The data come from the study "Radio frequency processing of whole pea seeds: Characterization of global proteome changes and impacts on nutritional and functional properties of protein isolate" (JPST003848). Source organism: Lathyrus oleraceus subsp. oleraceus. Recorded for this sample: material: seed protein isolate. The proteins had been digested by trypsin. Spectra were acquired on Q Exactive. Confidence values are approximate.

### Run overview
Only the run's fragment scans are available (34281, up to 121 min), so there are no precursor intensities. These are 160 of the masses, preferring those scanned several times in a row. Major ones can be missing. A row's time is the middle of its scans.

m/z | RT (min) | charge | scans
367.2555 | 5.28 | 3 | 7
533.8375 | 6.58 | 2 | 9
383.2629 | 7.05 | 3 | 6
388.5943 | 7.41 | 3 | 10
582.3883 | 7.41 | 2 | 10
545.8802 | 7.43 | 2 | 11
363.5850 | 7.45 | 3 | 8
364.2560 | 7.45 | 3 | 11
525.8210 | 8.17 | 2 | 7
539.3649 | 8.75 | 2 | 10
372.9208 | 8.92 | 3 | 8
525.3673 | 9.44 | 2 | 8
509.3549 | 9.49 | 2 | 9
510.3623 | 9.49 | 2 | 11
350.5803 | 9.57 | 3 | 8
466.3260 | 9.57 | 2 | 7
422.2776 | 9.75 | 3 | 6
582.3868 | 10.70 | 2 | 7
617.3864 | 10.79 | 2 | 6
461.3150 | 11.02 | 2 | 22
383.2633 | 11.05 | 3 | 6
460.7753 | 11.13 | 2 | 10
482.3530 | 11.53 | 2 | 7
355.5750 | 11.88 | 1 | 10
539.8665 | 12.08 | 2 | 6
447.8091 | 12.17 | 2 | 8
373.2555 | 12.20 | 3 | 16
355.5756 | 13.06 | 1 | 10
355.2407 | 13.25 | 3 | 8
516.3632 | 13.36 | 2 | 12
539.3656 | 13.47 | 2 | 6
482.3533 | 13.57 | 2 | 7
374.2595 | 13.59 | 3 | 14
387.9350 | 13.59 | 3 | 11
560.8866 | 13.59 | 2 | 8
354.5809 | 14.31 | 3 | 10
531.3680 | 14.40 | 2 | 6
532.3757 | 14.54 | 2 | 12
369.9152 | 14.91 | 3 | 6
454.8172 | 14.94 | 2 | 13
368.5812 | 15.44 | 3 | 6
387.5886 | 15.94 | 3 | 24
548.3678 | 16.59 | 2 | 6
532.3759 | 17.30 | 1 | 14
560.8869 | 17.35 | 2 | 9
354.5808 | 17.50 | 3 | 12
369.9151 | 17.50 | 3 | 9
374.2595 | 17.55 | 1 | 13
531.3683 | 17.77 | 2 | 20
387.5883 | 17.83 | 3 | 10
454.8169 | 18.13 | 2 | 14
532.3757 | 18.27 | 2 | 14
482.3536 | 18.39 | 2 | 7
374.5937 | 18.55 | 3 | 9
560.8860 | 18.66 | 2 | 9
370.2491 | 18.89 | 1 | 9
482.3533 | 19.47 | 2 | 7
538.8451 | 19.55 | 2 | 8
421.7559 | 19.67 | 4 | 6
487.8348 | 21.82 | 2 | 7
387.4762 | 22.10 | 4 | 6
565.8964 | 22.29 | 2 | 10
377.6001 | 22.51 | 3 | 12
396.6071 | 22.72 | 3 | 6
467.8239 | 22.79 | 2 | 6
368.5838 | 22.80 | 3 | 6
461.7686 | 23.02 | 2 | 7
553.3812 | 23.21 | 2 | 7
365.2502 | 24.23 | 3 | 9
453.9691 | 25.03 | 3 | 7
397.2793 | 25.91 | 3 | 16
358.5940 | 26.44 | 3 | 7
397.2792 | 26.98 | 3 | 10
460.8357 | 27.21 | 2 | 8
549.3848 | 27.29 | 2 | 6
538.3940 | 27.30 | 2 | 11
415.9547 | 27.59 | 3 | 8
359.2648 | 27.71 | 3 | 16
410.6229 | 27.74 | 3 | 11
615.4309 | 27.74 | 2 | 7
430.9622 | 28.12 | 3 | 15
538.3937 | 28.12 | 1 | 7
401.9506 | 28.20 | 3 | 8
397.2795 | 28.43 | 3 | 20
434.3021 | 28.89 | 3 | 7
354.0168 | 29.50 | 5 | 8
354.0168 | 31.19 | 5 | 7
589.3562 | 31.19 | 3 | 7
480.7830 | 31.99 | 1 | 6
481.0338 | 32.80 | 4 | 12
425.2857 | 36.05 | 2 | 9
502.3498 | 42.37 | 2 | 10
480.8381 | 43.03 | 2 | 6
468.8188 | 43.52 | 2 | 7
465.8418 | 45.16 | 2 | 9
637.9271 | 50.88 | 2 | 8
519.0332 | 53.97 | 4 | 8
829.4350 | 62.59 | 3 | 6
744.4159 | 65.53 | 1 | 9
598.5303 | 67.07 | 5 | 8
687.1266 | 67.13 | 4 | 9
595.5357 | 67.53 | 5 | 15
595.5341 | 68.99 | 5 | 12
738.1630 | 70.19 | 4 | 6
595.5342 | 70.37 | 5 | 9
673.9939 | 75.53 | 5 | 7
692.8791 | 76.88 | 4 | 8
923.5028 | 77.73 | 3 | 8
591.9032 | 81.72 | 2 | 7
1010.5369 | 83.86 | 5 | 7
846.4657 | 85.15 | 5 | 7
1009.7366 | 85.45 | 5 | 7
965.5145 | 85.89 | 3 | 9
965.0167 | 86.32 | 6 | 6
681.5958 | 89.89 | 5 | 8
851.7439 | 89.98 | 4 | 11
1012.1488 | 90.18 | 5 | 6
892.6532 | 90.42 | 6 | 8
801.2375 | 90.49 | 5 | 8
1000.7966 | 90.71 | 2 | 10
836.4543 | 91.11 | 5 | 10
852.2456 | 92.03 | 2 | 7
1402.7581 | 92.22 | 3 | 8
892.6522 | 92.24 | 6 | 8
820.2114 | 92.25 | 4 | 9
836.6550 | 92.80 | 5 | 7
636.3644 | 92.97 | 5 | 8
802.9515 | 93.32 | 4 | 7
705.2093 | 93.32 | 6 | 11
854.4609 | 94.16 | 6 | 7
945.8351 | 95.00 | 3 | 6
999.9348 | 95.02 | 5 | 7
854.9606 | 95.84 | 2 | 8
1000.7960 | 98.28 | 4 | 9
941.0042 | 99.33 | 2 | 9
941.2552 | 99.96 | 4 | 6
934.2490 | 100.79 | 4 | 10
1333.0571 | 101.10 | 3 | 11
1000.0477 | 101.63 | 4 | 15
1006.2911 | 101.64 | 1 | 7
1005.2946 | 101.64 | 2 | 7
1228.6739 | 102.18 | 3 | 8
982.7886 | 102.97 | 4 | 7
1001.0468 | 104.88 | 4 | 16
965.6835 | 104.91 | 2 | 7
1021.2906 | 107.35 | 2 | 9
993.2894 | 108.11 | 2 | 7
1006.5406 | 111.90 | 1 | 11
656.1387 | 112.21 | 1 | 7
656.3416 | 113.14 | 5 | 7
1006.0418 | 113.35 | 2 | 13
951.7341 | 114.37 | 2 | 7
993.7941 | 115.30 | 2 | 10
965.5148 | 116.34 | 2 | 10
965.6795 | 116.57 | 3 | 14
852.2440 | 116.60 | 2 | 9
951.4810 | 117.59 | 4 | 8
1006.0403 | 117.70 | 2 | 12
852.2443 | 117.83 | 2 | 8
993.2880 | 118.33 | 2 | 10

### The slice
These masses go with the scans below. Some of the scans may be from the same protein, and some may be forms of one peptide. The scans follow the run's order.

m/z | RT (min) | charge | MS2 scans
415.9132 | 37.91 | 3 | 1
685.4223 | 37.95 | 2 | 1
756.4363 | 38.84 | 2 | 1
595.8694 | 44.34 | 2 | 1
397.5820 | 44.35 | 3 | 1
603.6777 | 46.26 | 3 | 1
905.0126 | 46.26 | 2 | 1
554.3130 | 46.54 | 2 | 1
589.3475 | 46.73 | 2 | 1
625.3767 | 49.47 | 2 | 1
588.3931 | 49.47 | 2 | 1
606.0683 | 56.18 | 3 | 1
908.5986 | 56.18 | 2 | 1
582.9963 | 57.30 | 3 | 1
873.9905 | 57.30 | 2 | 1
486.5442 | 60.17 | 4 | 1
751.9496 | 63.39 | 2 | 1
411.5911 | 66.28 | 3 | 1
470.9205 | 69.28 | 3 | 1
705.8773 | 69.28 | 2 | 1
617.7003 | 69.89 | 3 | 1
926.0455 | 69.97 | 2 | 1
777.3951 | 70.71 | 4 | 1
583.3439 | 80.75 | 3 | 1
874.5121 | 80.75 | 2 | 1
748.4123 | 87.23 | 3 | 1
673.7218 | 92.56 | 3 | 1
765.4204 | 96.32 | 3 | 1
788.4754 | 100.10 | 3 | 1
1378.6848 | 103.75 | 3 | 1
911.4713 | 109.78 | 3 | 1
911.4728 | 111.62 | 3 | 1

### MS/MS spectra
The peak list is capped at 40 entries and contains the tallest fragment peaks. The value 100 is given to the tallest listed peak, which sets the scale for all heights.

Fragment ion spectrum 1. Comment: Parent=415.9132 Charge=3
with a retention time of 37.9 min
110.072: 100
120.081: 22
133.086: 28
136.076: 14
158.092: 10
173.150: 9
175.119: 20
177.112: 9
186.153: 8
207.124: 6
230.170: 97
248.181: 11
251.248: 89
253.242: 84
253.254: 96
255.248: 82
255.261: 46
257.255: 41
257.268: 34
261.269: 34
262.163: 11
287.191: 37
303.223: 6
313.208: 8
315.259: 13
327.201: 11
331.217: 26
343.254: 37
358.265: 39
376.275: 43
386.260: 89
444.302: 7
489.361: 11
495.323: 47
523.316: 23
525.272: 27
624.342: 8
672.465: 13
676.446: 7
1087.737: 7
Assignments:
110.072	imm(H)
230.170	cleaved tag
262.163	b3++
287.191	b1
358.265	a2
376.275	y1
386.260	b2
495.323	a3
523.316	b3
525.272	y2
624.342	y3
Potential peptides:
1. [+229.1629]-GVHVVC[+45.9877]K[+229.1629] 80%
Source protein: Uridine kinase (KIW84_054671, A0A9D4WVY5), if the peptide is right

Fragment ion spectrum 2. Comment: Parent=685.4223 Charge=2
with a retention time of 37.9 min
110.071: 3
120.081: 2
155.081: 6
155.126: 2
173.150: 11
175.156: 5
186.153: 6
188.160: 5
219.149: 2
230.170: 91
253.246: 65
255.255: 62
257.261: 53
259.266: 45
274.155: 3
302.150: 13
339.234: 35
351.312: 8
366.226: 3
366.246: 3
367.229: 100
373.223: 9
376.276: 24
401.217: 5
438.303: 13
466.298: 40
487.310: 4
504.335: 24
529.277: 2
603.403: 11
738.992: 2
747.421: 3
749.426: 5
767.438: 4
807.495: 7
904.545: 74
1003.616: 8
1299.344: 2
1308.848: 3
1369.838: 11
Assignments:
110.071	imm(H)
120.081	imm(F)
155.081	int. PG
230.170	cleaved tag
302.150	int. PGF
339.234	a1
367.229	b1
376.276	y1
401.217	int. VPGF
438.303	a2
466.298	b2
487.310	y2-NH3
504.335	y2
529.277	int. PGFVQ
603.403	y3
749.426	b5-H2O
767.438	b5
807.495	y5
904.545	y6
1003.616	y7
1369.838	prec
Potential peptides:
1. (+229.16)-HVPGFVQK(+229.16) 99%
Source protein: Glutaredoxin-dependent peroxiredoxin (KIW84_031438, A0A9D5AXF8)

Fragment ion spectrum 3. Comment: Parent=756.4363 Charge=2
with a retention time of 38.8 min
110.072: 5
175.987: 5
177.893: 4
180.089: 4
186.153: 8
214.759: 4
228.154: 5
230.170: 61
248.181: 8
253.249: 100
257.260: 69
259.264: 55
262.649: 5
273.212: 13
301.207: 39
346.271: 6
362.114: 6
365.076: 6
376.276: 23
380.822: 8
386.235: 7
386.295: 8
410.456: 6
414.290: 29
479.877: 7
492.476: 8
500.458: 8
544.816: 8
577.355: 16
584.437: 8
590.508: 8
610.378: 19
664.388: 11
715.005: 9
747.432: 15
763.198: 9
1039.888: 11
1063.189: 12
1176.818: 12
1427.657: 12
Assignments:
110.072	imm(H)
230.170	cleaved tag
273.212	a1
301.207	b1
376.276	y1
386.295	a2
414.290	b2
577.355	b3
610.378	y3
664.388	b4
747.432	y4
Potential peptides:
1. (+229.16)-ALYSTHSFK(+229.16) 99%
Source protein: Uncharacterized protein (KIW84_043309, A0A9D4XH58)

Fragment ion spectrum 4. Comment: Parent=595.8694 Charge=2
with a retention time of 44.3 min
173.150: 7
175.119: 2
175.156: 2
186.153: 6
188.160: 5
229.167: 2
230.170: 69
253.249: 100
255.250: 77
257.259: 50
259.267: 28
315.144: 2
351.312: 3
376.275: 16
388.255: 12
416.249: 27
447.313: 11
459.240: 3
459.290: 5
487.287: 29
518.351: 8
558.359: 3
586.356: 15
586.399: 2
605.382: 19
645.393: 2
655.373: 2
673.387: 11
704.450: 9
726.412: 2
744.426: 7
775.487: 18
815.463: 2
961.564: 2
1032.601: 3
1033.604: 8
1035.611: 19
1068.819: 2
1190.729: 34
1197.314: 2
Assignments:
230.170	cleaved tag
376.275	y1
416.249	b1
447.313	y2
459.290	a2
487.287	b2
518.351	y3
558.359	a3
586.356	b3
605.382	y4
645.393	a4
655.373	b4-H2O
673.387	b4
704.450	y5
726.412	b5-H2O
744.426	b5
775.487	y6
815.463	b6
1190.729	prec
Potential peptides:
1. (+229.16)-WAVSAAK(+229.16) 99%
Source protein: Gfo/Idh/MocA-like oxidoreductase N-terminal domain-containing protein (KIW84_012615, A0A9D5GWY1)

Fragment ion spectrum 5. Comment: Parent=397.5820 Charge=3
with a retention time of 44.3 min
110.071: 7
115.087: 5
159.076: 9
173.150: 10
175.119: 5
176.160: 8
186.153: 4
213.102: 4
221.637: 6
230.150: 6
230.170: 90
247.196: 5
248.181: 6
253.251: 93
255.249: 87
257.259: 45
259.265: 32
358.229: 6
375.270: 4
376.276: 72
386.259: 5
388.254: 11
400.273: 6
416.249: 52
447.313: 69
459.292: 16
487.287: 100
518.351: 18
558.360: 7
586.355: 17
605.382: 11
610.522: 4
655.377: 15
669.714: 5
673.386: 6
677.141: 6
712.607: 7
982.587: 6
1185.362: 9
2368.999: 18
Same neutral mass as scan 4, at another charge and at about the same time. The peaks in common include that scan's b1, b2, b3, b4, y1, y2, y3 and y4.
Assignments:
159.076	int. SA
230.170	cleaved tag
376.276	y1
416.249	b1
447.313	y2
459.292	a2
487.287	b2
518.351	y3
558.360	a3
586.355	b3
605.382	y4
655.377	b4-H2O
673.386	b4
Potential peptides:
1. (+229.16)-WAVSAAK(+229.16) 99%
Source protein: Gfo/Idh/MocA-like oxidoreductase N-terminal domain-containing protein (KIW84_012615, A0A9D5GWY1)

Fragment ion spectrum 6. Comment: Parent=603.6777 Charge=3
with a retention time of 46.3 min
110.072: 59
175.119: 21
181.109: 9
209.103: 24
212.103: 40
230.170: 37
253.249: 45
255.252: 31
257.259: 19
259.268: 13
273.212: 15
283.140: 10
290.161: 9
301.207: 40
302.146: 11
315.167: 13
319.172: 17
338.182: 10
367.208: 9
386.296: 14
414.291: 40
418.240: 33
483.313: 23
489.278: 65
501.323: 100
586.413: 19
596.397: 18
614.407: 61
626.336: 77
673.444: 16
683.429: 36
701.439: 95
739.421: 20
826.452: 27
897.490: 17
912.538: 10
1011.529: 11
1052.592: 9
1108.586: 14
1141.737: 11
Assignments:
110.072	imm(H)
175.119	y1
181.109	int. HA-CO
209.103	int. HA
212.103	int. PN
230.170	cleaved tag
273.212	a1
283.140	int. PNA
301.207	b1
302.146	y3-NH3
315.167	int. AVGS
319.172	y3
338.182	int. SLH
386.296	a2
414.291	b2
418.240	y4
483.313	b3-H2O
489.278	y5
501.323	b3
586.413	a4
596.397	b4-H2O
614.407	b4
626.336	y6
673.444	a5
683.429	b5-H2O
701.439	b5
739.421	y7
826.452	y8
897.490	y9
912.538	b7
1011.529	y10
1052.592	b9-H2O
1108.586	y11
Potential peptides:
1. (+229.16)-AISLSPNASLHAVGSR 99%
Source protein: Gfo/Idh/MocA-like oxidoreductase N-terminal domain-containing protein (KIW84_012615, A0A9D5GWY1)

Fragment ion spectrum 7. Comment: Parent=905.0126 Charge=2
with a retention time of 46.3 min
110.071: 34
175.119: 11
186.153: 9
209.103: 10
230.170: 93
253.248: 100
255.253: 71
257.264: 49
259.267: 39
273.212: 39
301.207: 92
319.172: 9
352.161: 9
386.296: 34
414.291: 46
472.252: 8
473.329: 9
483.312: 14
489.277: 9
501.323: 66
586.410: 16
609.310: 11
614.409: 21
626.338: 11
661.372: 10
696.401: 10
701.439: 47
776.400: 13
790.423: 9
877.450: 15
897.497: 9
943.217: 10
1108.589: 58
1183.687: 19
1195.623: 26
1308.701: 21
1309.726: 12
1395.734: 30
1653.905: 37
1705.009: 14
The same neutral mass as scan 6, in a different charge state and at about the same time. Recurring here: that scan's b4, b5, y1, y3, y5, y6, y9 and y11.
Assignments:
110.071	imm(H)
175.119	y1
209.103	int. HA
230.170	cleaved tag
273.212	a1
301.207	b1
319.172	y3
386.296	a2
414.291	b2
472.252	y5-NH3
473.329	a3
483.312	b3-H2O
489.277	y5
501.323	b3
586.410	a4
609.310	y6-NH3
614.409	b4
626.338	y6
696.401	b12++
701.439	b5
897.497	y9
1108.589	y11
1183.687	b10
1195.623	y12
1308.701	y13
1395.734	y14
Potential peptides:
1. (+229.16)-AISLSPNASLHAVGSR 99%
Source protein: Gfo/Idh/MocA-like oxidoreductase N-terminal domain-containing protein (KIW84_012615, A0A9D5GWY1)

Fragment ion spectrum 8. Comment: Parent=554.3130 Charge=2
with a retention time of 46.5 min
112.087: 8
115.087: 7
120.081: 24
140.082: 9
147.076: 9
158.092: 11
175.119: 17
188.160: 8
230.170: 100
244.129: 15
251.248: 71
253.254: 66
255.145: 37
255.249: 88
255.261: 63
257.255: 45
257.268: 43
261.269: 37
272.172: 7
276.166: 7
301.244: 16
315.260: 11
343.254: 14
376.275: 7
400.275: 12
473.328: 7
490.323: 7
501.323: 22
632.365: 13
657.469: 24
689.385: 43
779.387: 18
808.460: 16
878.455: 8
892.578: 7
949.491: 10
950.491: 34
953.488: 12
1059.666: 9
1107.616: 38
Assignments:
112.087	imm(R-NH3)
120.081	imm(F)
158.092	y1-NH3
175.119	y1
230.170	cleaved tag
255.145	y2-NH3
272.172	y2
301.244	a1
400.275	b2
473.328	a3
501.323	b3
632.365	b4
689.385	b5
779.387	y7
1107.616	prec
Potential peptides:
1. (+229.16)-VATMGFPR 99%
Source protein: DUF1421 domain-containing protein (KIW84_011384, A0A9D5GUN4)

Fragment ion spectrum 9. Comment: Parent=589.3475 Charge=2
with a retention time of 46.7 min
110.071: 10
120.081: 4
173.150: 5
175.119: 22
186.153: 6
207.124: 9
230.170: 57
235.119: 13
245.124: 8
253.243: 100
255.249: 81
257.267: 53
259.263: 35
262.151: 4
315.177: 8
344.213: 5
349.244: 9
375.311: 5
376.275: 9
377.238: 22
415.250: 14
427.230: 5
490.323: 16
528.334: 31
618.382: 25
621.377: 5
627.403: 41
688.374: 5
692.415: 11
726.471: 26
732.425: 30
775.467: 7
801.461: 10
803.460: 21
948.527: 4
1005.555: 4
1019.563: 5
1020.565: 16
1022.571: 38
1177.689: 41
Assignments:
120.081	imm(F)
175.119	y1
230.170	cleaved tag
245.124	y2-NH3
262.151	y2
349.244	a1
377.238	b1
427.230	int. LQNA
490.323	b2
618.382	b3
688.374	y6
732.425	b4
775.467	a5
801.461	y7
803.460	b5
1177.689	prec
Potential peptides:
1. (+229.16)-FLQNAISR 99%
Source protein: phosphoglucomutase (alpha-D-glucose-1,6-bisphosphate-dependent) (KIW84_064953, A0A9D5A9R0)

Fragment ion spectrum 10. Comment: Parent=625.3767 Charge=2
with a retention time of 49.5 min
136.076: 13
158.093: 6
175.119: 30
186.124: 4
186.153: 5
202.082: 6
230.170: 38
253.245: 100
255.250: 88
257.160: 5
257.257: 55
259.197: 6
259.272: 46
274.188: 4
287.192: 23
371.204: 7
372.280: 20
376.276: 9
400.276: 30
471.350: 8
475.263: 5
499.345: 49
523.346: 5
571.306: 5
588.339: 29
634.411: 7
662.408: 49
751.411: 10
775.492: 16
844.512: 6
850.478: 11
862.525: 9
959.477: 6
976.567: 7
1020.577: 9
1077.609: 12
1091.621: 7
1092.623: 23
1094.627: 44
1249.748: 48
Assignments:
136.076	imm(Y)
158.093	y1-NH3
175.119	y1
230.170	cleaved tag
257.160	y2-NH3
259.197	a1
274.188	y2
287.192	b1
371.204	y3-NH3
372.280	a2
400.276	b2
471.350	a3
475.263	y4
499.345	b3
634.411	a4
662.408	b4
751.411	y6
775.492	b5
844.512	b6-H2O
850.478	y7
862.525	b6
976.567	b7
1249.748	prec
Potential peptides:
1. (+229.16)-GIVYLSNVR 99%
Source protein: Uncharacterized protein (KIW84_043309, A0A9D4XH58)

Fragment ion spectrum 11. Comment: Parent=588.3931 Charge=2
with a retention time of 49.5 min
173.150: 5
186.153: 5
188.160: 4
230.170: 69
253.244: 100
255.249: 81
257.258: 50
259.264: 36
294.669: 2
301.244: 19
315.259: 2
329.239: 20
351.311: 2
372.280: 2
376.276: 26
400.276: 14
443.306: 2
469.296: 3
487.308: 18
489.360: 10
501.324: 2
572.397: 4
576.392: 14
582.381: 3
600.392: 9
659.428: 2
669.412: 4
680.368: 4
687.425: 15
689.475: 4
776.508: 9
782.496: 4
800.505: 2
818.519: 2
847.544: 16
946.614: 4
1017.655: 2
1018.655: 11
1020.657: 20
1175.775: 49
Assignments:
230.170	cleaved tag
301.244	a1
329.239	b1
372.280	a2
376.276	y1
400.276	b2
469.296	b3-H2O
487.308	b3
489.360	y2
572.397	a4
576.392	y3
582.381	b4-H2O
600.392	b4
659.428	a5
669.412	b5-H2O
687.425	b5
689.475	y4
776.508	y5
782.496	b6-H2O
800.505	b6
847.544	y6
1175.775	prec
Potential peptides:
1. (+229.16)-VASLSIK(+229.16) 99%
Source protein: phosphoglucomutase (alpha-D-glucose-1,6-bisphosphate-dependent) (KIW84_064953, A0A9D5A9R0)

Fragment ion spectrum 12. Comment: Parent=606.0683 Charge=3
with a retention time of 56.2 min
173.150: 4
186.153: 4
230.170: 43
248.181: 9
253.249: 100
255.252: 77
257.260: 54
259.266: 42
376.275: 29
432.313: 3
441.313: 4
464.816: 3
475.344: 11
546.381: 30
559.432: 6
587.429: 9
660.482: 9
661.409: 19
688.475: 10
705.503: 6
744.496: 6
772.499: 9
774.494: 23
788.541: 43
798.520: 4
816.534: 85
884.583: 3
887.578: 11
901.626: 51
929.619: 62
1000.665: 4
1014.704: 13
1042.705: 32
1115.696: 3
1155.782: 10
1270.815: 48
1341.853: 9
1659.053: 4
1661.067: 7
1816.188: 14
Assignments:
230.170	cleaved tag
376.275	y1
475.344	y2
546.381	y3
559.432	a1
587.429	b1
660.482	a2
661.409	y4
688.475	b2
774.494	y5
788.541	a3
798.520	b3-H2O
816.534	b3
887.578	y6
901.626	a4
929.619	b4
1000.665	y7
1014.704	a5
1042.705	b5
1155.782	b6
1270.815	b7
1341.853	b8
1816.188	prec
Potential peptides:
1. (+229.16)-K(+229.16)TQLILDAVK(+229.16) 99%
Source protein: Gfo/Idh/MocA-like oxidoreductase N-terminal domain-containing protein (KIW84_012615, A0A9D5GWY1)

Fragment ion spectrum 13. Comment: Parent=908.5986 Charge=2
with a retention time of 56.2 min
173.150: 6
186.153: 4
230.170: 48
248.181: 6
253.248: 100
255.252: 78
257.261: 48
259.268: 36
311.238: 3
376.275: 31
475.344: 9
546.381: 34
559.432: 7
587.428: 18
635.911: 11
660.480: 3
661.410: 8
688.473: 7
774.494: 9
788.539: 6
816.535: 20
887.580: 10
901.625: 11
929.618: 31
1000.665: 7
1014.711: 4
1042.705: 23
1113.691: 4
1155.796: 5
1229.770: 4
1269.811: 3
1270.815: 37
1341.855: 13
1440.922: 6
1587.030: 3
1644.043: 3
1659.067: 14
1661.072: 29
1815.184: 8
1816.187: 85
Same neutral mass as scan 12, in a different charge state and at about the same time. The peaks in common include that scan's b8, y1, y2, y3, y4, y5, y6 and y7.
Assignments:
230.170	cleaved tag
376.275	y1
475.344	y2
546.381	y3
559.432	a1
587.428	b1
635.911	b7++
660.480	a2
661.410	y4
688.473	b2
774.494	y5
788.539	a3
816.535	b3
887.580	y6
901.625	a4
929.618	b4
1000.665	y7
1014.711	a5
1042.705	b5
1155.796	b6
1229.770	y9
1270.815	b7
1341.855	b8
1440.922	b9
1816.187	prec
Potential peptides:
1. (+229.16)-K(+229.16)TQLILDAVK(+229.16) 99%
Source protein: Gfo/Idh/MocA-like oxidoreductase N-terminal domain-containing protein (KIW84_012615, A0A9D5GWY1)

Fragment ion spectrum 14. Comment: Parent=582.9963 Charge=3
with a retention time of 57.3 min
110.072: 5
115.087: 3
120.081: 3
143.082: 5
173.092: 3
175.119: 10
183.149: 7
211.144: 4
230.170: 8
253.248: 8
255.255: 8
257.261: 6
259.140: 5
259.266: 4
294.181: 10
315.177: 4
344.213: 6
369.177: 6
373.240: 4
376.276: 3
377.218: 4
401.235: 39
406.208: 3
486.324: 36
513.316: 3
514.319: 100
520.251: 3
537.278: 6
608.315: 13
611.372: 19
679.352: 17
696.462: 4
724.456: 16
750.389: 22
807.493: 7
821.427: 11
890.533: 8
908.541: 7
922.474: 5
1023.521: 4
Assignments:
115.087	int. AA-CO
120.081	imm(F)
143.082	int. AA
173.092	int. TA
175.119	y1
183.149	int. IP-CO
211.144	int. IP
230.170	cleaved tag
259.140	y2-NH3
344.213	b1
373.240	a2
401.235	b2
406.208	y3-NH3
486.324	a3
514.319	b3
520.251	y4-NH3
537.278	y4
608.315	y5
611.372	b4
679.352	y6
696.462	a5
724.456	b5
750.389	y7
807.493	b6-H2O
821.427	y8
908.541	b7-H2O
922.474	y9
1023.521	y10
Potential peptides:
1. (+229.16)-NGIPLTTAAAANFTR 99%
Source protein: Proteasome subunit beta (KIW84_025552, A0A9D4YKS7)

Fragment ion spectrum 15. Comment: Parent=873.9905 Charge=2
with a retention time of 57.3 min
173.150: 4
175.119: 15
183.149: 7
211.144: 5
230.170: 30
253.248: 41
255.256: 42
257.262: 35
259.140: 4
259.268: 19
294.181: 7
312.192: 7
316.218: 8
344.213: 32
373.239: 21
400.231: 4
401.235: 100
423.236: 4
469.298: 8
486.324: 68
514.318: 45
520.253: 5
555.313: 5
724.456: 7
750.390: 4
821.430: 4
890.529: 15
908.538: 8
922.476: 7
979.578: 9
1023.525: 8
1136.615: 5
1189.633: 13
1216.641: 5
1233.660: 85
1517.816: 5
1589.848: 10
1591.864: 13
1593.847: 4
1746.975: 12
The same neutral mass as scan 14, in a different charge state and at about the same time. Recurring here: that scan's b2, b3, b5, y1, y7, y8, y9 and y10.
Assignments:
175.119	y1
183.149	int. IP-CO
211.144	int. IP
230.170	cleaved tag
259.140	y2-NH3
294.181	int. PLT-H2O
312.192	int. PLT
316.218	a1
344.213	b1
373.239	a2
401.235	b2
423.236	y3
486.324	a3
514.318	b3
520.253	y4-NH3
555.313	int. PLTTAA
724.456	b5
750.390	y7
821.430	y8
908.538	b7-H2O
922.476	y9
979.578	b8-H2O
1023.525	y10
1136.615	y11
1216.641	y12-NH3
1233.660	y12
1746.975	prec
Potential peptides:
1. (+229.16)-NGIPLTTAAAANFTR 99%
Source protein: Proteasome subunit beta (KIW84_025552, A0A9D4YKS7)

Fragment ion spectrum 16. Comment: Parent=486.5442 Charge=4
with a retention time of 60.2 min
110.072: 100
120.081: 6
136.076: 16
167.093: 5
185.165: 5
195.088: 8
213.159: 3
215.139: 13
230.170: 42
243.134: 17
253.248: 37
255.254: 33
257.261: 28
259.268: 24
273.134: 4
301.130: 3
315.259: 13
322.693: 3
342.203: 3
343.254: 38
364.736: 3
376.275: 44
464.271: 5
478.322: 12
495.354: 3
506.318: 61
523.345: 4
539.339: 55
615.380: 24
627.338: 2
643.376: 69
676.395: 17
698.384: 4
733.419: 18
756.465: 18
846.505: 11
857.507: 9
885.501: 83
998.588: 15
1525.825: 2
Assignments:
110.072	imm(H)
136.076	imm(Y)
167.093	int. GH-CO
185.165	int. IV-CO
195.088	int. GH
213.159	int. IV
215.139	int. LE-CO
230.170	cleaved tag
243.134	int. LE
273.134	int. YH-CO
301.130	int. YH
315.259	a1
342.203	int. EIV
343.254	b1
376.275	y1
478.322	a2
506.318	b2
539.339	y2
615.380	a3
643.376	b3
676.395	y3
733.419	y4
756.465	b4
846.505	y5
857.507	a5
885.501	b5
998.588	b6
Potential peptides:
1. (+229.16)-LYHLEIVLGHYK(+229.16) 99%
Source protein: Glutathione S-transferase dhar3 (KIW84_053562, A0A9D4WTA4)

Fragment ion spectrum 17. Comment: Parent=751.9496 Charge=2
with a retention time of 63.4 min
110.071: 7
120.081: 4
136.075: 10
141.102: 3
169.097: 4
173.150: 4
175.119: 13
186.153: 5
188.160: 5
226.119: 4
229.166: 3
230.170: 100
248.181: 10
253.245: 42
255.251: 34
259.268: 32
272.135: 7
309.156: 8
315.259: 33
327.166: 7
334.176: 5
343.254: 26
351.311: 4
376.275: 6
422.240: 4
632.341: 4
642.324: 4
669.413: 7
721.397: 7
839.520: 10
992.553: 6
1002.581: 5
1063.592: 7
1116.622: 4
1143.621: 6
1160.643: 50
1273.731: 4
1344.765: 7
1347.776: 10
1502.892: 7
Assignments:
136.075	imm(Y)
175.119	y1
226.119	int. PAG
230.170	cleaved tag
272.135	y2-NH3
315.259	a1
327.166	int. PAGT
334.176	int. IGY
343.254	b1
669.413	b5
721.397	y6
839.520	b7
992.553	y9
1002.581	b8
1063.592	y10
1143.621	y11-NH3
1160.643	y11
1502.892	prec
Potential peptides:
1. (+229.16)-LPAGTIGYLVNR 75%

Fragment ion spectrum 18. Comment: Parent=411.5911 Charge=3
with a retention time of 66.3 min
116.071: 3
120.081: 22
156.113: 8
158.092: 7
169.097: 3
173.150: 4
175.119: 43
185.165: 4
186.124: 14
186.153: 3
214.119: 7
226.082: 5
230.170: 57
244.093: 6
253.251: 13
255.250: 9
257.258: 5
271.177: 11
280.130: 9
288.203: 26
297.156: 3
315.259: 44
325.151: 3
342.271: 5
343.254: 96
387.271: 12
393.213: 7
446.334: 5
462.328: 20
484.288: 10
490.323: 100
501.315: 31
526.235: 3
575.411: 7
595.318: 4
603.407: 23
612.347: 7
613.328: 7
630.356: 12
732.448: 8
Assignments:
120.081	imm(F)
158.092	y1-NH3
175.119	y1
186.124	int. NV-CO
214.119	int. NV
226.082	int. EN-H2O
230.170	cleaved tag
244.093	int. EN
271.177	y2-NH3
288.203	y2
315.259	a1
343.254	b1
387.271	y3
462.328	a2
484.288	y4-NH3
490.323	b2
501.315	y4
575.411	a3
603.407	b3
612.347	y5-H2O
613.328	y5-NH3
630.356	y5
732.448	b4
Potential peptides:
1. (+229.16)-IFLENVIR 99%
Source protein: Histone H4 (P62788)

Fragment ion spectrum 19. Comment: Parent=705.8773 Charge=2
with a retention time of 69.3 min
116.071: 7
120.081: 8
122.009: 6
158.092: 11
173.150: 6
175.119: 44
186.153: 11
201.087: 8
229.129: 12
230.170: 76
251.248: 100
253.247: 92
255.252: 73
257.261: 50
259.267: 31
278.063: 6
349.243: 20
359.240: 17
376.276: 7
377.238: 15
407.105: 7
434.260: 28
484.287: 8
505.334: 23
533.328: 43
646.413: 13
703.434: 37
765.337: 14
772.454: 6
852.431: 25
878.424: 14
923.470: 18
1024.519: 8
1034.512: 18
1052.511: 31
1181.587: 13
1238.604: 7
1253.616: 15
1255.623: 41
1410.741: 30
Assignments:
120.081	imm(F)
158.092	y1-NH3
175.119	y1
229.129	y2-NH3
230.170	cleaved tag
278.063	int. GC[+45.9877]A
349.243	a1
359.240	y3
377.238	b1
407.105	int. GC[+45.9877]AE
434.260	b2
505.334	a3
533.328	b3
646.413	b4
703.434	b5
765.337	y7
852.431	b6
878.424	y8
923.470	b7
1024.519	a8
1034.512	y10
1052.511	b8
1410.741	prec
Potential peptides:
1. [+229.1629]-FGVIGC[+45.9877]AEIAR 90%
Source protein: Gfo/Idh/MocA-like oxidoreductase N-terminal domain-containing protein (KIW84_012615, A0A9D5GWY1)

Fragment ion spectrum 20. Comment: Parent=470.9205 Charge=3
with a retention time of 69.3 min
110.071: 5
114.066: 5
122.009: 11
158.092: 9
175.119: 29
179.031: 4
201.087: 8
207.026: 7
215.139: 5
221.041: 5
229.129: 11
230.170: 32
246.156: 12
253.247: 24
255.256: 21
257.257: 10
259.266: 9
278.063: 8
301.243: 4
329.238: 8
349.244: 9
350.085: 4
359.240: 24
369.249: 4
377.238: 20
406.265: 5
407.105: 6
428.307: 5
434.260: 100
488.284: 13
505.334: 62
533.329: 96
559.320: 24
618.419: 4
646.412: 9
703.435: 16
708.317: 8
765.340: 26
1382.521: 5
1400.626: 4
The same neutral mass as scan 19, at another charge and at about the same time. Recurring here: that scan's b1, b2, b3, b4, b5, y1, y3 and y7.
Assignments:
158.092	y1-NH3
175.119	y1
179.031	int. GC[+45.9877]-CO
201.087	int. AE
207.026	int. GC[+45.9877]
221.041	int. C[+45.9877]A
229.129	y2-NH3
230.170	cleaved tag
246.156	y2
278.063	int. GC[+45.9877]A
349.244	a1
350.085	int. C[+45.9877]AE
359.240	y3
377.238	b1
406.265	a2
407.105	int. GC[+45.9877]AE
434.260	b2
488.284	y4
505.334	a3
533.329	b3
559.320	y5
618.419	a4
646.412	b4
703.435	b5
708.317	y6
765.340	y7
Potential peptides:
1. [+229.1629]-FGVIGC[+45.9877]AEIAR 90%
Source protein: Gfo/Idh/MocA-like oxidoreductase N-terminal domain-containing protein (KIW84_012615, A0A9D5GWY1)

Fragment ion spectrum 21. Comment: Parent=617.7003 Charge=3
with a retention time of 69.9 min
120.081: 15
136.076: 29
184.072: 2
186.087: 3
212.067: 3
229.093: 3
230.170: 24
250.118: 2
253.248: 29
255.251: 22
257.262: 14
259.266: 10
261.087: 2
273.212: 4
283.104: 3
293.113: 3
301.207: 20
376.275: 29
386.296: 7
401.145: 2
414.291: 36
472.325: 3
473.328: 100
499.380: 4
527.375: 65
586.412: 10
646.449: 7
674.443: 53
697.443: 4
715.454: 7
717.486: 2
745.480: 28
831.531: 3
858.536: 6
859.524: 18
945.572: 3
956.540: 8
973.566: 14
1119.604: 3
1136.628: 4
Assignments:
120.081	imm(F)
136.076	imm(Y)
186.087	int. AN
229.093	int. NN
230.170	cleaved tag
273.212	a1
293.113	int. YE
301.207	b1
376.275	y1
386.296	a2
414.291	b2
473.328	y2
499.380	a3
527.375	b3
586.412	y3
646.449	a4
674.443	b4
697.443	y4-H2O
715.454	y4
717.486	a5
745.480	b5
831.531	a6
859.524	b6
945.572	a7
956.540	b7-NH3
973.566	b7
1119.604	b8-NH3
1136.628	b8
Potential peptides:
1. (+229.16)-AILFANNYELPK(+229.16) 99%
Source protein: Gfo/Idh/MocA-like oxidoreductase N-terminal domain-containing protein (KIW84_012615, A0A9D5GWY1)

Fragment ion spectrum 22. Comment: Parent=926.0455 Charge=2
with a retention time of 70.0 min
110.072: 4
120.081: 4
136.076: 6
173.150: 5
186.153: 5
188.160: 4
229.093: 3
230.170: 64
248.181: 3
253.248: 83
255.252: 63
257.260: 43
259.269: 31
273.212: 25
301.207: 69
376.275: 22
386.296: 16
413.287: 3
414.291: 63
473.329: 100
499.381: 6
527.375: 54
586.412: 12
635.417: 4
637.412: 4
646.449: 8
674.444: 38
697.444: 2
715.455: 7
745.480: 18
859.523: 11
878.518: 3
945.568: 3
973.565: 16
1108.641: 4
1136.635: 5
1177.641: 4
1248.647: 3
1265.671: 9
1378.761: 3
Same neutral mass as scan 21, at another charge and at about the same time. Shared peaks include that scan's b5, b6, b7, b8, y1, y2, y3 and y4.
Assignments:
120.081	imm(F)
136.076	imm(Y)
229.093	int. NN
230.170	cleaved tag
273.212	a1
301.207	b1
376.275	y1
386.296	a2
414.291	b2
473.329	y2
499.381	a3
527.375	b3
586.412	y3
646.449	a4
674.444	b4
697.444	y4-H2O
715.455	y4
745.480	b5
859.523	b6
878.518	y5
945.568	a7
973.565	b7
1108.641	a8
1136.635	b8
1177.641	y8
1248.647	b9-NH3
1265.671	b9
1378.761	b10
Potential peptides:
1. (+229.16)-AILFANNYELPK(+229.16) 99%
Source protein: Gfo/Idh/MocA-like oxidoreductase N-terminal domain-containing protein (KIW84_012615, A0A9D5GWY1)

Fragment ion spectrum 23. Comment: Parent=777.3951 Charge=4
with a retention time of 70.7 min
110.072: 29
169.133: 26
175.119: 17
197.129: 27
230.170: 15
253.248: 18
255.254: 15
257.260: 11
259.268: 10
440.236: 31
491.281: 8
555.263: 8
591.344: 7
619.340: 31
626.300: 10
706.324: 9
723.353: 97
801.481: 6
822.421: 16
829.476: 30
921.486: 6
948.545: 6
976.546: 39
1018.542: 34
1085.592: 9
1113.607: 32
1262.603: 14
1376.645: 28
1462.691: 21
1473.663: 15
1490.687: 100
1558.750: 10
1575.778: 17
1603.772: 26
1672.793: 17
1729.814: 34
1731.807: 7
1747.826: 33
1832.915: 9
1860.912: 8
Assignments:
110.072	imm(H)
169.133	int. PV-CO
175.119	y1
197.129	int. PV
230.170	cleaved tag
440.236	y3
491.281	b2
555.263	y4
591.344	a3
619.340	b3
626.300	y5
706.324	y6-NH3
723.353	y6
801.481	a5
822.421	y7
829.476	b5
921.486	y8
948.545	a6
976.546	b6
1018.542	y9
1113.607	b7
1262.603	b8
1376.645	b9
1462.691	a10
1473.663	b10-NH3
1490.687	b10
1575.778	a11
1603.772	b11
1672.793	b12-H2O
1729.814	b13-H2O
1747.826	b13
1832.915	a14
1860.912	b14
Potential peptides:
1. [+229.1629]-FNQPIFHC[+45.9877]NNISGLVEPVVPADQHR 90%
Source protein: Uncharacterized protein (KIW84_043309, A0A9D4XH58)

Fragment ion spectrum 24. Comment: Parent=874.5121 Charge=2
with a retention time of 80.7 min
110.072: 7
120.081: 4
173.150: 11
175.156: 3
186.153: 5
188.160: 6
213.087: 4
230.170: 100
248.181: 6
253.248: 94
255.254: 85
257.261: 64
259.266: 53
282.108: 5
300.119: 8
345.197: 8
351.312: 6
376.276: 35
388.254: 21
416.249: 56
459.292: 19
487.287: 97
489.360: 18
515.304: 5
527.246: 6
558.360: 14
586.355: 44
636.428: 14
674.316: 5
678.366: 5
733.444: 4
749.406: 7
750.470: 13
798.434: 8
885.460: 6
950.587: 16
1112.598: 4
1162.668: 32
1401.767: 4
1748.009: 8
Assignments:
120.081	imm(F)
213.087	int. PD
230.170	cleaved tag
282.108	int. PDS-H2O
300.119	int. PDS
376.276	y1
388.254	a1
416.249	b1
459.292	a2
487.287	b2
489.360	y2
527.246	int. PDSLN
558.360	a3
586.355	b3
636.428	y3
674.316	int. PDSLNF
733.444	y4-NH3
750.470	y4
798.434	b5
885.460	b6
950.587	y6
1112.598	b8
1162.668	y8
1748.009	prec
Potential peptides:
1. (+229.16)-WAVPDSLNFLK(+229.16) 99%
Source protein: Glutathione S-transferase dhar3 (KIW84_053562, A0A9D4WTA4)

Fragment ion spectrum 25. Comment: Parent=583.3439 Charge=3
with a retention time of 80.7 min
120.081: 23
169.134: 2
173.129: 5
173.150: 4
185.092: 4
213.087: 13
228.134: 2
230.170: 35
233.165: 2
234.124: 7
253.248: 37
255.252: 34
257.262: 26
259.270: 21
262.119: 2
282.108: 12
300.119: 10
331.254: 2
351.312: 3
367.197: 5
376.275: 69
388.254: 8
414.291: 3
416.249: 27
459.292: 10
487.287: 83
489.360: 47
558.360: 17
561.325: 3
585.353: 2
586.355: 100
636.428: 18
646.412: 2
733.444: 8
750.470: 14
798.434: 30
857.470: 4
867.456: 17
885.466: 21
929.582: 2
Same neutral mass as scan 24, in a different charge state and at about the same time. Shared peaks include that scan's b2, b3, b5, b6, y1, y2, y3 and y4.
Assignments:
120.081	imm(F)
185.092	int. PD-CO
213.087	int. PD
228.134	int. LN
230.170	cleaved tag
234.124	int. NF-CO
262.119	int. NF
282.108	int. PDS-H2O
300.119	int. PDS
376.275	y1
388.254	a1
416.249	b1
459.292	a2
487.287	b2
489.360	y2
558.360	a3
586.355	b3
636.428	y3
733.444	y4-NH3
750.470	y4
798.434	b5
857.470	a6
867.456	b6-H2O
885.466	b6
Potential peptides:
1. (+229.16)-WAVPDSLNFLK(+229.16) 99%
Source protein: Glutathione S-transferase dhar3 (KIW84_053562, A0A9D4WTA4)

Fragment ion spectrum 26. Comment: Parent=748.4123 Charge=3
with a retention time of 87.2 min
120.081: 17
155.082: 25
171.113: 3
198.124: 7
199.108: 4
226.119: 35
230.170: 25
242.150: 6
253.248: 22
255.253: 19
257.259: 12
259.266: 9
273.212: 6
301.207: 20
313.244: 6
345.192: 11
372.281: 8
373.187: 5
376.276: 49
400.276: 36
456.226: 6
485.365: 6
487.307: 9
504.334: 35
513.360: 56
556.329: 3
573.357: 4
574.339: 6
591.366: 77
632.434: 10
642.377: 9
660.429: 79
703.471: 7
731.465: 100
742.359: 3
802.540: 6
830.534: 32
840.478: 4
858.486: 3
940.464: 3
Assignments:
120.081	imm(F)
155.082	int. PG
171.113	int. AV
199.108	int. TP
226.119	int. PGA
230.170	cleaved tag
273.212	a1
301.207	b1
372.281	a2
373.187	int. PGAF
376.276	y1
400.276	b2
485.365	a3
487.307	y2-NH3
504.334	y2
513.360	b3
573.357	y3-H2O
574.339	y3-NH3
591.366	y3
632.434	a4
660.429	b4
703.471	a5
731.465	b5
742.359	y4
802.540	a6
830.534	b6
940.464	y6
Potential peptides:
1. [+229.1629]-AVLFAVPGAFTPTC[+47.9847]SQK[+229.1629] 40%
Source protein: Glutaredoxin-dependent peroxiredoxin (KIW84_031438, A0A9D5AXF8), if the peptide is right

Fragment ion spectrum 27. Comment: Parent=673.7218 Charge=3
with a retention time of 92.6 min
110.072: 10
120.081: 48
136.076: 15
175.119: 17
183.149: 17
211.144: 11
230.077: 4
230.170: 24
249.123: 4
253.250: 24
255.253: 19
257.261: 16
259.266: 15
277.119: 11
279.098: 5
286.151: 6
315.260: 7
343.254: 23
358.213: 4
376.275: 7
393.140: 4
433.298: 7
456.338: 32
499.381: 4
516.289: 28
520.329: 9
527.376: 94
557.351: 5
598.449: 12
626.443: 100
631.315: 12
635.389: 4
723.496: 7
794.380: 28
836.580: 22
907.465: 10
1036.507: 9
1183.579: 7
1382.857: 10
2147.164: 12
Assignments:
120.081	imm(F)
136.076	imm(Y)
175.119	y1
183.149	int. PL-CO
211.144	int. PL
230.077	int. DN
230.170	cleaved tag
249.123	int. FE-CO
277.119	int. FE
279.098	int. YD
286.151	y2-NH3
315.260	a1
343.254	b1
358.213	int. PLF
393.140	int. YDN
456.338	b2
499.381	a3
516.289	y4
527.376	b3
598.449	a4
626.443	b4
631.315	y5
723.496	b5
794.380	y6
836.580	b6
907.465	y7
1036.507	y8
1183.579	y9
Potential peptides:
1. (+229.16)-LLAVPLFELYDNVQR 99%
Source protein: Cleavage and polyadenylation specificity factor subunit 5 (KIW84_065395, A0A9D4WGN1)

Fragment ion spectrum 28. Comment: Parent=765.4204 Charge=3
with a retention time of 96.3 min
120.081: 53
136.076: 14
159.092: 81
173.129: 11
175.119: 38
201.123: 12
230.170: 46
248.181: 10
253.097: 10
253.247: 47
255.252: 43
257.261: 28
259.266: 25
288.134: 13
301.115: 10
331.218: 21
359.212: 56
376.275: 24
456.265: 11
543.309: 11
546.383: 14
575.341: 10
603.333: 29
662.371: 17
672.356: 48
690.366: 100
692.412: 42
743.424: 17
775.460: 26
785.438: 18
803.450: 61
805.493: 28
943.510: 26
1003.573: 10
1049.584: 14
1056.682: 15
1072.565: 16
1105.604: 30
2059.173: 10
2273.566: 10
Assignments:
120.081	imm(F)
159.092	imm(W)
173.129	int. SI-CO
175.119	y1
201.123	int. SI
230.170	cleaved tag
288.134	int. WT
301.115	int. GNE
331.218	a1
359.212	b1
456.265	b2
575.341	a3
603.333	b3
662.371	a4
672.356	b4-H2O
690.366	b4
692.412	y6
775.460	a5
785.438	b5-H2O
803.450	b5
805.493	y7
1072.565	b7-H2O
1105.604	y10
Potential peptides:
1. (+229.16)-EPFSIWTVGNELGTFIVR 99%
Source protein: PH domain-containing protein (KIW84_025116, A0A9D4YHF3)

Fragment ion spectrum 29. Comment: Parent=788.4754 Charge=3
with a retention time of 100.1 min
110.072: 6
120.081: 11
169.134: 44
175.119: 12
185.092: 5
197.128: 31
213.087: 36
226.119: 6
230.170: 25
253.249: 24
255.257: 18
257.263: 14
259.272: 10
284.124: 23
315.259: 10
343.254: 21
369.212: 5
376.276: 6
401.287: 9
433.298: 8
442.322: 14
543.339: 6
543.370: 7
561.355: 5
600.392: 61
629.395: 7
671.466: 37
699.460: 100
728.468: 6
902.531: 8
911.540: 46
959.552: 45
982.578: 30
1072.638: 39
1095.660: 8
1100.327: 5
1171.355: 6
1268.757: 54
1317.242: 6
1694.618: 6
Assignments:
169.134	int. VP-CO
175.119	y1
185.092	int. PD-CO
197.128	int. VP
213.087	int. PD
230.170	cleaved tag
284.124	int. PDA
315.259	a1
343.254	b1
401.287	y3
442.322	b2
543.370	b3
600.392	b4
629.395	y5
671.466	a5
699.460	b5
728.468	y6
902.531	y8
911.540	b7
959.552	y9
982.578	b8
1072.638	y10
1095.660	b9
1268.757	y12
Potential peptides:
1. (+229.16)-IVTGVPDAIPVIGSSVVELLR 99%
Source protein: Cytochrome b6 (petB, A0A385JFY7, Lathyrus oleraceus)

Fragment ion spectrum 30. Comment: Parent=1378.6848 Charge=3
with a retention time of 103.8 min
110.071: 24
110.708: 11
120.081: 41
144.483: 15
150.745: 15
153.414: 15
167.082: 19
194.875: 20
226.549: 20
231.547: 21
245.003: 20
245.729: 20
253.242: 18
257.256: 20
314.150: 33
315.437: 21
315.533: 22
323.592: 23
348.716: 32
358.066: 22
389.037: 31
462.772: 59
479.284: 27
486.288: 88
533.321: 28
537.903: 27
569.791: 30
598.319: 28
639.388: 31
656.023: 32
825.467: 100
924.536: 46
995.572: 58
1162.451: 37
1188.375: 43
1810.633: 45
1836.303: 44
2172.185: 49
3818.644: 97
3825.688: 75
Assignments: nothing assigned
Potential peptides: unidentified

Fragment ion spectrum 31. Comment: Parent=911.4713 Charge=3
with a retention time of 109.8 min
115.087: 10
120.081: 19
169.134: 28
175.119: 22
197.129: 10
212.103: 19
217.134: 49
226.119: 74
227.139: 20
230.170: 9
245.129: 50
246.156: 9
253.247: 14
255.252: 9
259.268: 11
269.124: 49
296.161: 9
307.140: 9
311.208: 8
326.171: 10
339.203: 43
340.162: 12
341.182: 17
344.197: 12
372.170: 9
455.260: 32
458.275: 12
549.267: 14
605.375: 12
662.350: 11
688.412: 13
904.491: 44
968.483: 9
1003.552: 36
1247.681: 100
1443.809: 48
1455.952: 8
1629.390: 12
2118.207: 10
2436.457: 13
Assignments:
120.081	imm(F)
175.119	y1
227.139	b2
246.156	y2
341.182	b3
549.267	b5-NH3
605.375	y5
662.350	b6-NH3
688.412	y6-CH4SO
904.491	y8-CH4SO
968.483	y8
1003.552	y9-CH4SO
1247.681	y11-CH4SO
Potential peptides:
1. (+42.01)-ALNPQLFPNGMPVPFVSEM(+15.99)FVLAR 85%
Source protein: Uncharacterized protein (KIW84_043309, A0A9D4XH58)

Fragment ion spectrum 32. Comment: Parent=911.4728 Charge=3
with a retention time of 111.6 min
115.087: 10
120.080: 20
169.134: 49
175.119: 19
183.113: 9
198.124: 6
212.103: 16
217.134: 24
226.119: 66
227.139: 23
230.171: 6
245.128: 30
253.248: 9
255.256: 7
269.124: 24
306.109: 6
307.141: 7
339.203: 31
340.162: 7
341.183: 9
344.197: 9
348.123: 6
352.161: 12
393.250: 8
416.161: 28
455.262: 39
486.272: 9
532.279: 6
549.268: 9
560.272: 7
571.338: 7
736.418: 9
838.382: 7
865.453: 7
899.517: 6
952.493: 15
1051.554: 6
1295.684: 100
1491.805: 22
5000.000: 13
Same precursor as scan 31, but 2 min later. A modification may sit on another residue here, which would move the fragments between the two sites. The peaks in common include scan 31's b2, b3 and y1.
Assignments:
120.080	imm(F)
175.119	y1
227.139	b2
269.124	int. PNG
339.203	int. PQL
340.162	int. NPQ
341.183	b3
344.197	int. VPF
348.123	int. SEM
416.161	int. PNGM(+15.99)
486.272	int. PQLF
549.268	b5-NH3
560.272	int. PFVSE
736.418	y6
865.453	y7
952.493	y8
1051.554	y9
1295.684	y11
1491.805	y13
Potential peptides:
1. (+42.01)-ALNPQLFPNGM(+15.99)PVPFVSEMFVLAR 90%
Source protein: Uncharacterized protein (KIW84_043309, A0A9D4XH58)

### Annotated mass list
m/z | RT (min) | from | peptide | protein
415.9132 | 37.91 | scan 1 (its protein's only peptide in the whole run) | [+229.1629]-GVHVVC[+45.9877]K[+229.1629] (uncertain) | Uridine kinase (A0A9D4WVY5), if the peptide is right (rests on one peptide)
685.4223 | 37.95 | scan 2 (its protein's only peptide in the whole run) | (+229.16)-HVPGFVQK(+229.16) | Glutaredoxin-dependent peroxiredoxin (A0A9D5AXF8) (rests on one peptide)
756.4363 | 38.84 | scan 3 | (+229.16)-ALYSTHSFK(+229.16) | Uncharacterized protein (A0A9D4XH58)
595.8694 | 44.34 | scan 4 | (+229.16)-WAVSAAK(+229.16) | Gfo/Idh/MocA-like oxidoreductase N-terminal domain-containing protein (A0A9D5GWY1)
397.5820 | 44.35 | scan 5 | (+229.16)-WAVSAAK(+229.16) | Gfo/Idh/MocA-like oxidoreductase N-terminal domain-containing protein (A0A9D5GWY1)
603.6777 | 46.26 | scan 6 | (+229.16)-AISLSPNASLHAVGSR | Gfo/Idh/MocA-like oxidoreductase N-terminal domain-containing protein (A0A9D5GWY1)
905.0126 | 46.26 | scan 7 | (+229.16)-AISLSPNASLHAVGSR | Gfo/Idh/MocA-like oxidoreductase N-terminal domain-containing protein (A0A9D5GWY1)
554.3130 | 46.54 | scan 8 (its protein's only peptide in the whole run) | (+229.16)-VATMGFPR | DUF1421 domain-containing protein (A0A9D5GUN4) (rests on one peptide)
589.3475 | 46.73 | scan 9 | (+229.16)-FLQNAISR | phosphoglucomutase (alpha-D-glucose-1,6-bisphosphate-dependent) (A0A9D5A9R0)
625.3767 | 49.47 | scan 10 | (+229.16)-GIVYLSNVR | Uncharacterized protein (A0A9D4XH58)
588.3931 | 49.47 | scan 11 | (+229.16)-VASLSIK(+229.16) | phosphoglucomutase (alpha-D-glucose-1,6-bisphosphate-dependent) (A0A9D5A9R0)
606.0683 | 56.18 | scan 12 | (+229.16)-K(+229.16)TQLILDAVK(+229.16) | Gfo/Idh/MocA-like oxidoreductase N-terminal domain-containing protein (A0A9D5GWY1)
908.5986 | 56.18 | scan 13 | (+229.16)-K(+229.16)TQLILDAVK(+229.16) | Gfo/Idh/MocA-like oxidoreductase N-terminal domain-containing protein (A0A9D5GWY1)
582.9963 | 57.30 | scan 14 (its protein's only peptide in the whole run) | (+229.16)-NGIPLTTAAAANFTR | Proteasome subunit beta (A0A9D4YKS7) (rests on one peptide)
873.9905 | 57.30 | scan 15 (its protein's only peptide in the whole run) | (+229.16)-NGIPLTTAAAANFTR | Proteasome subunit beta (A0A9D4YKS7) (rests on one peptide)
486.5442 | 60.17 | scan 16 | (+229.16)-LYHLEIVLGHYK(+229.16) | Glutathione S-transferase dhar3 (A0A9D4WTA4)
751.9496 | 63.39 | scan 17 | (+229.16)-LPAGTIGYLVNR (uncertain) | -
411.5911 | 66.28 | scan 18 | (+229.16)-IFLENVIR | Histone H4 (P62788)
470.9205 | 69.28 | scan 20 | [+229.1629]-FGVIGC[+45.9877]AEIAR | Gfo/Idh/MocA-like oxidoreductase N-terminal domain-containing protein (A0A9D5GWY1)
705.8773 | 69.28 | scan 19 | [+229.1629]-FGVIGC[+45.9877]AEIAR | Gfo/Idh/MocA-like oxidoreductase N-terminal domain-containing protein (A0A9D5GWY1)
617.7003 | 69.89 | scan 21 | (+229.16)-AILFANNYELPK(+229.16) | Gfo/Idh/MocA-like oxidoreductase N-terminal domain-containing protein (A0A9D5GWY1)
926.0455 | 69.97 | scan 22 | (+229.16)-AILFANNYELPK(+229.16) | Gfo/Idh/MocA-like oxidoreductase N-terminal domain-containing protein (A0A9D5GWY1)
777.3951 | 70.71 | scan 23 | [+229.1629]-FNQPIFHC[+45.9877]NNISGLVEPVVPADQHR | Uncharacterized protein (A0A9D4XH58)
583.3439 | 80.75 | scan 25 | (+229.16)-WAVPDSLNFLK(+229.16) | Glutathione S-transferase dhar3 (A0A9D4WTA4)
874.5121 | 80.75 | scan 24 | (+229.16)-WAVPDSLNFLK(+229.16) | Glutathione S-transferase dhar3 (A0A9D4WTA4)
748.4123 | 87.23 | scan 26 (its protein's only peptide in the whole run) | [+229.1629]-AVLFAVPGAFTPTC[+47.9847]SQK[+229.1629] (only a guess) | Glutaredoxin-dependent peroxiredoxin (A0A9D5AXF8), if the peptide is right (rests on one peptide)
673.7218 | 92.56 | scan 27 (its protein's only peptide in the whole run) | (+229.16)-LLAVPLFELYDNVQR | Cleavage and polyadenylation specificity factor subunit 5 (A0A9D4WGN1) (rests on one peptide)
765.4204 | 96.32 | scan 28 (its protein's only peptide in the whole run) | (+229.16)-EPFSIWTVGNELGTFIVR | PH domain-containing protein (A0A9D4YHF3) (rests on one peptide)
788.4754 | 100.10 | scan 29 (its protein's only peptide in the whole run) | (+229.16)-IVTGVPDAIPVIGSSVVELLR | petB (rests on one peptide)
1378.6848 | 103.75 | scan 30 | unknown | -
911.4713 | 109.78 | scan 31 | (+42.01)-ALNPQLFPNGMPVPFVSEM(+15.99)FVLAR | Uncharacterized protein (A0A9D4XH58)
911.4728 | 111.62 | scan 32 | (+42.01)-ALNPQLFPNGM(+15.99)PVPFVSEMFVLAR | Uncharacterized protein (A0A9D4XH58)

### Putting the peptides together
- Scans 3, 10, 23, 31 and 32: 4 peptides of Uncharacterized protein (KIW84_043309, A0A9D4XH58). These scans cover residues 2-25, 49-57 and 84-117 of its 208 residues.
- Scans 4, 5, 6, 7, 12, 13, 19, 20, 21 and 22: 5 peptides of Gfo/Idh/MocA-like oxidoreductase N-terminal domain-containing protein (KIW84_012615, A0A9D5GWY1). These scans cover residues 9-19, 24-39, 87-93, 195-206 and 338-347 of its 361 residues.
- Scans 9 and 11: 2 peptides of phosphoglucomutase (alpha-D-glucose-1,6-bisphosphate-dependent) (KIW84_064953, A0A9D5A9R0). These scans cover residues 159-166 and 258-264 of its 618 residues.
- Scans 16, 24 and 25: 2 peptides of Glutathione S-transferase dhar3 (KIW84_053562, A0A9D4WTA4). These scans cover residues 209-220 and 222-232 of its 264 residues.